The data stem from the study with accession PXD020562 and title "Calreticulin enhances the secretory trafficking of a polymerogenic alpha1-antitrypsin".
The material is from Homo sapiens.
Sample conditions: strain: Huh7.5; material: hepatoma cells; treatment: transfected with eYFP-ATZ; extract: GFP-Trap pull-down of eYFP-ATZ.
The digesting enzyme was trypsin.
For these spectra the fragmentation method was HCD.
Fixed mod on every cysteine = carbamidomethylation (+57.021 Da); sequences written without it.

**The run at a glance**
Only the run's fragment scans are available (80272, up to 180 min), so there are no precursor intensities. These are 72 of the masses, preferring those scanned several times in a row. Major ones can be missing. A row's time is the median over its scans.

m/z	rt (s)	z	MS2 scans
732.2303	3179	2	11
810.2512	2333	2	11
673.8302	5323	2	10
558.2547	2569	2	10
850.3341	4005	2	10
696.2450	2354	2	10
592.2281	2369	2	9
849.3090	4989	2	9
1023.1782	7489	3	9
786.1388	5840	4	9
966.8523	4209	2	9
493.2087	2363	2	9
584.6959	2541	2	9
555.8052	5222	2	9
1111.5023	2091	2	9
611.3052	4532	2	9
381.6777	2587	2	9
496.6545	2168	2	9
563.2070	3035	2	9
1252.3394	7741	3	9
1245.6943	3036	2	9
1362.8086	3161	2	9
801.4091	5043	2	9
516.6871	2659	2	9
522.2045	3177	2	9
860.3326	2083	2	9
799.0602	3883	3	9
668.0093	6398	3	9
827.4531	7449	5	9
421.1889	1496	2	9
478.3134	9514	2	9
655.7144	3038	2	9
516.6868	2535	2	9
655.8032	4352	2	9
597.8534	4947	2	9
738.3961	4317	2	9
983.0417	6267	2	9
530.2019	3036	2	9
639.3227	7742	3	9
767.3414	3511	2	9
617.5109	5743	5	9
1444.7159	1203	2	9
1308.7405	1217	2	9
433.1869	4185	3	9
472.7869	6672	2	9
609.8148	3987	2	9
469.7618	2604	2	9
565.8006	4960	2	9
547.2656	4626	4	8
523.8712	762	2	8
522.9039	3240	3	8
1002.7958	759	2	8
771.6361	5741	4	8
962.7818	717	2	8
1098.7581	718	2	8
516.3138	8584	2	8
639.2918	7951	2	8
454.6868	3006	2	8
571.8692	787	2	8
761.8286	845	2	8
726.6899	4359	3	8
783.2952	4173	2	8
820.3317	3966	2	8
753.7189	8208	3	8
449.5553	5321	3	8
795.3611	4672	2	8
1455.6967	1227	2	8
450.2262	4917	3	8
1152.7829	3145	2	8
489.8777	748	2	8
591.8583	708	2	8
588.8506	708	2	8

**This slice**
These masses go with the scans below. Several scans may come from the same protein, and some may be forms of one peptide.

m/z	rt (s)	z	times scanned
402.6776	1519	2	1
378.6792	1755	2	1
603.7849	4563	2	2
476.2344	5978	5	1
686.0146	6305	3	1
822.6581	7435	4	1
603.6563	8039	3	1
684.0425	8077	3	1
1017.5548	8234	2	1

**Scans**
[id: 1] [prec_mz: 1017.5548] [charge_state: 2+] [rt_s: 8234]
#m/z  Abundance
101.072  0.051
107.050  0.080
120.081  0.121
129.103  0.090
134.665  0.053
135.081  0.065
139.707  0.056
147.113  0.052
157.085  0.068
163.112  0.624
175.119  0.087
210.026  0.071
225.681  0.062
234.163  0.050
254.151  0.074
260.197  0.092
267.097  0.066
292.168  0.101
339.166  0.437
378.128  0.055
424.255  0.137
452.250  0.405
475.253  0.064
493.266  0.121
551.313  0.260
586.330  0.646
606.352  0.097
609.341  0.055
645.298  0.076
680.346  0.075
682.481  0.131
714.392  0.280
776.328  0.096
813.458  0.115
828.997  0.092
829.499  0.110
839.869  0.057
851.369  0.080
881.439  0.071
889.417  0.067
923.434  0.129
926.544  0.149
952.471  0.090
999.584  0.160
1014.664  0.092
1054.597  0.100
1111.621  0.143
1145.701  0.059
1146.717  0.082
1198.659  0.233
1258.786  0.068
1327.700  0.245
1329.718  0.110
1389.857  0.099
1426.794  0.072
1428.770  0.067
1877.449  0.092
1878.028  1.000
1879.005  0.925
Peak identities: 147.11 y_1 | 260.20 y_2 | 682.48 y_6 | 1014.66 y_9 | 1145.70 y_10 | 1258.79 y_11 | 1389.86 y_12 | 829.00 y_15^2 | 378.13 b_3 | 645.30 b_6 | 776.33 b_7 | 889.42 b_8 | 129.10 y_1-H2O | 120.08 immonium F | 829.50 y_15^2 M+1
Best hit: FDDPGLMLMGFKPLVLLK
Conf.: 90%
From: X-ray repair cross-complementing protein 6 (XRCC6, P12956)

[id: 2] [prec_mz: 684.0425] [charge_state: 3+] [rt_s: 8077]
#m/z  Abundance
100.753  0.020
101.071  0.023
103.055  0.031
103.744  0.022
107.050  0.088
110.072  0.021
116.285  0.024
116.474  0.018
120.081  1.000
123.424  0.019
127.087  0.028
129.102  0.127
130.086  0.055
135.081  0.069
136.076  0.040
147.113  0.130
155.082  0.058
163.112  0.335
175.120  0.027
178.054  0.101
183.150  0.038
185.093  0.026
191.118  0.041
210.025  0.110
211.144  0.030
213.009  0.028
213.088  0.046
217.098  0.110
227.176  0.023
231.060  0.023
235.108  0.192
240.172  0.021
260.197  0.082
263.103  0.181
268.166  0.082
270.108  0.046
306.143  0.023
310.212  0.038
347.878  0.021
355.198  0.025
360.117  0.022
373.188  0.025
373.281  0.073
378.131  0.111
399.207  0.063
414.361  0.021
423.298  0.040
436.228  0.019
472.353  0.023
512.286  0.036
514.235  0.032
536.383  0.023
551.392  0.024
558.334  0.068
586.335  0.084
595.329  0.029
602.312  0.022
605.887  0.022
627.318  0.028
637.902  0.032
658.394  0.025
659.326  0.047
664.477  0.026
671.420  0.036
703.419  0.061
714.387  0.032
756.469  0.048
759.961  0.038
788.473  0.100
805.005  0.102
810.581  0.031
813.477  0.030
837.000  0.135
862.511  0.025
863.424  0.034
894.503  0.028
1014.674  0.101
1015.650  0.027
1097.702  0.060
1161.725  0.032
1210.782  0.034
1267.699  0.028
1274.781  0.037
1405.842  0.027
Relative to scan 1, the neutral mass is about 16.01 Da heavier. Recurring here: scan 1's b_3, y_1, y_2 and y_9. Shifted by that mass, divided by the ion's charge: scan 1's y_11 to 1274.78, y_12 to 1405.84, y_15^2 to 837.00.
Peak identities: 147.11 y_1 | 260.20 y_2 | 373.28 y_3 | 472.35 y_4 | 810.58 y_7 | 1014.67 y_9 | 1274.78 y_11 | 637.90 y_11^2 | 1405.84 y_12 | 703.42 y_12^2 | 759.96 y_13^2 | 788.47 y_14^2 | 837.00 y_15^2 | 558.33 y_15^3 | 894.50 y_16^2 | 263.10 b_2 | 378.13 b_3 | 129.10 y_1-H2O | 130.09 y_1-NH3 | 1097.70 y_10-CH4SO | 671.42 y_12-CH4SO^2 | 756.47 y_14-CH4SO^2 | 805.01 y_15-CH4SO^2 | 862.51 y_16-CH4SO^2 | 360.12 b_3-H2O | 235.11 a_2 | 127.09 internal PG-CO | 155.08 internal PG | 183.15 internal PL-CO | 185.09 internal DP-CO | 211.14 internal PL | 213.09 internal DP | 227.18 internal LL | 231.06 internal DD | 268.17 internal PGL | 270.11 internal DPG | 310.21 internal PLV | 399.21 internal PGLM | 423.30 internal PLVL | 536.38 internal PLVLL | 659.33 internal PGLMLM(+15.99) | 120.08 immonium F
Best hit: FDDPGLMLM(+15.99)GFKPLVLLK
Conf.: 98%
From: X-ray repair cross-complementing protein 6 (XRCC6, P12956)

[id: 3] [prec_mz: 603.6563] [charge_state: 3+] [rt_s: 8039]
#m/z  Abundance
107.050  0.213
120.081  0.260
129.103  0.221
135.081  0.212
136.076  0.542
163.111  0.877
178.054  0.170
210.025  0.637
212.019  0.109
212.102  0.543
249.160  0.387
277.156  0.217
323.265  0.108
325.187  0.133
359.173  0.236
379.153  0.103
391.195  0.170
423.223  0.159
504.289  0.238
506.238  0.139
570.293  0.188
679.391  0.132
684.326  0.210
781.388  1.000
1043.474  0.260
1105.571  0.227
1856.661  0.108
Peak identities: 423.22 y_3 | 570.29 y_4 | 684.33 y_5 | 781.39 y_6 | 391.20 y_6^2 | 1105.57 y_9 | 277.16 b_2 | 504.29 b_4 | 129.10 y_1-H2O | 249.16 a_2 | 212.10 internal PN | 325.19 internal PNL | 359.17 internal PNF | 506.24 internal PNFF | 120.08 immonium F | 136.08 immonium Y
Best hit: YILNVTPNLPNFFEK
Conf.: 99%
From: Dual specificity protein phosphatase 9 (DUSP9, Q99956)

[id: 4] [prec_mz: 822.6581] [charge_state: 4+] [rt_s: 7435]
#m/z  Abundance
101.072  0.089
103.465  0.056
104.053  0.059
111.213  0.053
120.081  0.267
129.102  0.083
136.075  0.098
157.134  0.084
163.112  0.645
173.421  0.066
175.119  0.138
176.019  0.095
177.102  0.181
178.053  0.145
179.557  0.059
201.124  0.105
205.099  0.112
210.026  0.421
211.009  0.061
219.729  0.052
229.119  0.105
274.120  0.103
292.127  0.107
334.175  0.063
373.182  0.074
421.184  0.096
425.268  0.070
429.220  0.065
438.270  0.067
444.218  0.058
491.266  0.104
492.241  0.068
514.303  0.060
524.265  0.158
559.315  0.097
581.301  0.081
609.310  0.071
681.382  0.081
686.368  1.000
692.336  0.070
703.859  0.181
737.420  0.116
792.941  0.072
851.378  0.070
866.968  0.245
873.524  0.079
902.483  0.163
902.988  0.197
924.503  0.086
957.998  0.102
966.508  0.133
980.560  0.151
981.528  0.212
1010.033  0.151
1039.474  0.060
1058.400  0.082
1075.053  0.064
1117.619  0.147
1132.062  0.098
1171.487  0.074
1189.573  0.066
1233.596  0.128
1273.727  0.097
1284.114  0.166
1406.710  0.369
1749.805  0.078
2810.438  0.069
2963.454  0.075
Peak identities: 175.12 y_1 | 425.27 y_3 | 681.38 y_5 | 980.56 y_8 | 1117.62 y_9 | 559.32 y_9^2 | 1273.73 y_11 | 737.42 y_13^2 | 866.97 y_15^2 | 902.48 y_16^2 | 966.51 y_17^2 | 1010.03 y_18^2 | 1132.06 y_20^2 | 1189.57 y_21^2 | 205.10 b_2 | 292.13 b_3 | 609.31 b_6 | 792.94 y_14-NH3^2 | 958.00 y_17-NH3^2 | 274.12 b_3-H2O | 421.18 b_4-H2O | 177.10 a_2 | 334.18 internal SFV | 101.07 immonium Q | 104.05 immonium M | 120.08 immonium F | 902.99 y_16^2 M+1
Best hit: GFSFVAITSDDESQAMQTVGVHSIVQQLHR
Conf.: 99%
From: Ribosomal protein S6 kinase alpha-3 (RPS6KA3, P51812)

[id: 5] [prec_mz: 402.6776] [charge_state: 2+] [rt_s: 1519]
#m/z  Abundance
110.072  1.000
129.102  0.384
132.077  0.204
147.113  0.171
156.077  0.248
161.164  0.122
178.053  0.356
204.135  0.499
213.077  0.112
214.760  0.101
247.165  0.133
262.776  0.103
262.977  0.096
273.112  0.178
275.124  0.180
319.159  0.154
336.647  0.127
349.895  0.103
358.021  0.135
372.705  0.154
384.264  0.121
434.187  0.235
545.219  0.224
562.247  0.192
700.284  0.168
Peak identities: 147.11 y_1 | 204.14 y_2 | 319.16 y_3 | 434.19 y_4 | 562.25 y_5 | 129.10 y_1-H2O | 545.22 y_5-NH3 | 273.11 y_5-NH3^2 | 336.65 y_6-H2O^2
Best hit: NQQDDGK
Conf.: 99%
From: Heterogeneous nuclear ribonucleoprotein D-like (HNRNPDL, O14979)

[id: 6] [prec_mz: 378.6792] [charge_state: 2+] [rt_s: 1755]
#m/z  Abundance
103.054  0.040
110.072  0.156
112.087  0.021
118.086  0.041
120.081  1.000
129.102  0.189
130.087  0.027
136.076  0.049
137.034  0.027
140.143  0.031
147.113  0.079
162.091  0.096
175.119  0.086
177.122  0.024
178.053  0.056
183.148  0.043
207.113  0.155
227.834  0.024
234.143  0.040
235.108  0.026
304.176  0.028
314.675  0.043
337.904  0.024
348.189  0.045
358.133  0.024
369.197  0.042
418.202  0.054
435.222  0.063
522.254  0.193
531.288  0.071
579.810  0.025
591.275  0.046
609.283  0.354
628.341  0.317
Peak identities: 147.11 y_1 | 234.14 y_2 | 348.19 y_3 | 435.22 y_4 | 522.25 y_5 | 609.28 y_6 | 235.11 b_2 | 129.10 y_1-H2O | 130.09 y_1-NH3 | 591.28 y_6-H2O | 207.11 a_2 | 120.08 immonium F
Best hit: FSSSNSK
Conf.: 99%
From: 5'-nucleotidase domain-containing protein 1 (NT5DC1, Q5TFE4)

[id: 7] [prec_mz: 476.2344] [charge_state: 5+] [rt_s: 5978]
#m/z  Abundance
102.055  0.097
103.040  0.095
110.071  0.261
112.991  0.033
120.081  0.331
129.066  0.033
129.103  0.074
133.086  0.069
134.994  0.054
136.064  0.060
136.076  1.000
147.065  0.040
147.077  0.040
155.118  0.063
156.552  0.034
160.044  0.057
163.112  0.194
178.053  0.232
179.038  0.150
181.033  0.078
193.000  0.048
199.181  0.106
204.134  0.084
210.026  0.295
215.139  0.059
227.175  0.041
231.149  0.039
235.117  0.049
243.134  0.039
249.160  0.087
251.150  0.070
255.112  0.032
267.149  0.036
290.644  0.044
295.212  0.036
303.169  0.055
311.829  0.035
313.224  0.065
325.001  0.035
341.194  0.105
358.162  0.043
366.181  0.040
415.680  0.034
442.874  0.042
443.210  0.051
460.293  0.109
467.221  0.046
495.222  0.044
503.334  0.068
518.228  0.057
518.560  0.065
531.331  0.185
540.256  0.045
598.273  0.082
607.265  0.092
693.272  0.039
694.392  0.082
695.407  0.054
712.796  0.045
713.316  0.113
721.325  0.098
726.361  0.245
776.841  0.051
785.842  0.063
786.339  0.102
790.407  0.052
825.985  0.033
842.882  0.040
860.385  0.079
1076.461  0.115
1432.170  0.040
Peak identities: 204.13 y_2 | 341.19 y_3 | 713.32 y_6 | 860.39 y_7 | 495.22 y_8^2 | 1076.46 y_9 | 607.27 y_10^2 | 442.87 y_11^3 | 721.33 y_12^2 | 785.84 y_13^2 | 313.22 b_3 | 460.29 b_4 | 531.33 b_5 | 694.39 b_6 | 129.10 y_1-H2O | 290.64 y_5-H2O^2 | 776.84 y_13-H2O^2 | 295.21 b_3-H2O | 503.33 a_5 | 215.14 internal LE-CO | 243.13 internal LE | 251.15 internal LH | 358.16 internal LED | 102.06 immonium E | 110.07 immonium H | 120.08 immonium F | 136.08 immonium Y | 443.21 y_11^3 M+1 | 786.34 y_13^2 M+1
Best hit: KLAFAYLEDLHSEFDEQHGK
Conf.: 99%
From: Vesicle-trafficking protein SEC22b (SEC22B, O75396)

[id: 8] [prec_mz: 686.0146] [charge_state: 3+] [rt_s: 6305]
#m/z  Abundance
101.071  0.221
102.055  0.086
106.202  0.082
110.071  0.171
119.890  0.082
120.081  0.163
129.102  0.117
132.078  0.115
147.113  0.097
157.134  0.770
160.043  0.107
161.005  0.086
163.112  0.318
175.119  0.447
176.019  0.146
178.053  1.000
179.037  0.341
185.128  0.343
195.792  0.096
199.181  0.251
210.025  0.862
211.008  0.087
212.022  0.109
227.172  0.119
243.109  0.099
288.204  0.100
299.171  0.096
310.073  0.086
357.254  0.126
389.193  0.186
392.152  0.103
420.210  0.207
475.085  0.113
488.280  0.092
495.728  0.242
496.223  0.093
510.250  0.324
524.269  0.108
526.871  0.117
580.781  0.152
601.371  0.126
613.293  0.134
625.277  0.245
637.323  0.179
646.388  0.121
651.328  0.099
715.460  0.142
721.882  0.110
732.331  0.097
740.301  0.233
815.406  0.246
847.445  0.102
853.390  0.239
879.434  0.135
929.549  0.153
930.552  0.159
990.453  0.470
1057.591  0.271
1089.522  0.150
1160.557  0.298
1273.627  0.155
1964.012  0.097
Peak identities: 175.12 y_1 | 510.25 y_4 | 625.28 y_5 | 740.30 y_6 | 853.39 y_7 | 990.45 y_8 | 495.73 y_8^2 | 1089.52 y_9 | 1160.56 y_10 | 580.78 y_10^2 | 1273.63 y_11 | 637.32 y_11^2 | 815.41 y_14^2 | 879.43 y_15^2 | 185.13 b_2 | 299.17 b_3 | 157.13 a_2 | 243.11 internal NQ | 101.07 immonium Q | 102.06 immonium E | 110.07 immonium H | 120.08 immonium F
Best hit: ALNQEQVIAVHIDN(+0.98)GFMR
Conf.: 99%
From: GMP synthase [glutamine-hydrolyzing] (GMPS, P49915)

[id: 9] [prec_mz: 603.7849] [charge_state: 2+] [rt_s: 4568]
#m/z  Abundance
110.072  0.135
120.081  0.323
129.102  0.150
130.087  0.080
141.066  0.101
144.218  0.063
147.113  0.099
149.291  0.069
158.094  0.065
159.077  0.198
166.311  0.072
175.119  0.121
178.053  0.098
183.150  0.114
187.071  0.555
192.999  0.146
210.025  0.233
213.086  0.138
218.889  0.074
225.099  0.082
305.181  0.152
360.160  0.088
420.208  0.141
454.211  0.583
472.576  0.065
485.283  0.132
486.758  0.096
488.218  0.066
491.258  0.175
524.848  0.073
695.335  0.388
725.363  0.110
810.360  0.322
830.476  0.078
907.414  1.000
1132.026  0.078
Peak identities: 147.11 y_1 | 305.18 y_3 | 420.21 y_4 | 695.34 y_6 | 810.36 y_7 | 907.41 y_8 | 454.21 y_8^2 | 187.07 b_2 | 129.10 y_1-H2O | 130.09 y_1-NH3 | 159.08 a_2 | 213.09 internal PD | 120.08 immonium F
Best hit: GELPDFQDGTK
Conf.: 99%
From: AH receptor-interacting protein (AIP, O00170)

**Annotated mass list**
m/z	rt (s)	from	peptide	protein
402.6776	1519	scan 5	NQQDDGK	HNRNPDL
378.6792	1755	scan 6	FSSSNSK	NT5DC1
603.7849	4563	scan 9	GELPDFQDGTK	AIP
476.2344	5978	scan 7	KLAFAYLEDLHSEFDEQHGK	SEC22B
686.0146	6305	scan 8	ALNQEQVIAVHIDN(+0.98)GFMR	GMPS
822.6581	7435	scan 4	GFSFVAITSDDESQAMQTVGVHSIVQQLHR	RPS6KA3
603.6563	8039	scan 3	YILNVTPNLPNFFEK	DUSP9
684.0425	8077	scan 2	FDDPGLMLM(+15.99)GFKPLVLLK	XRCC6
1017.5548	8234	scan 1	FDDPGLMLMGFKPLVLLK	XRCC6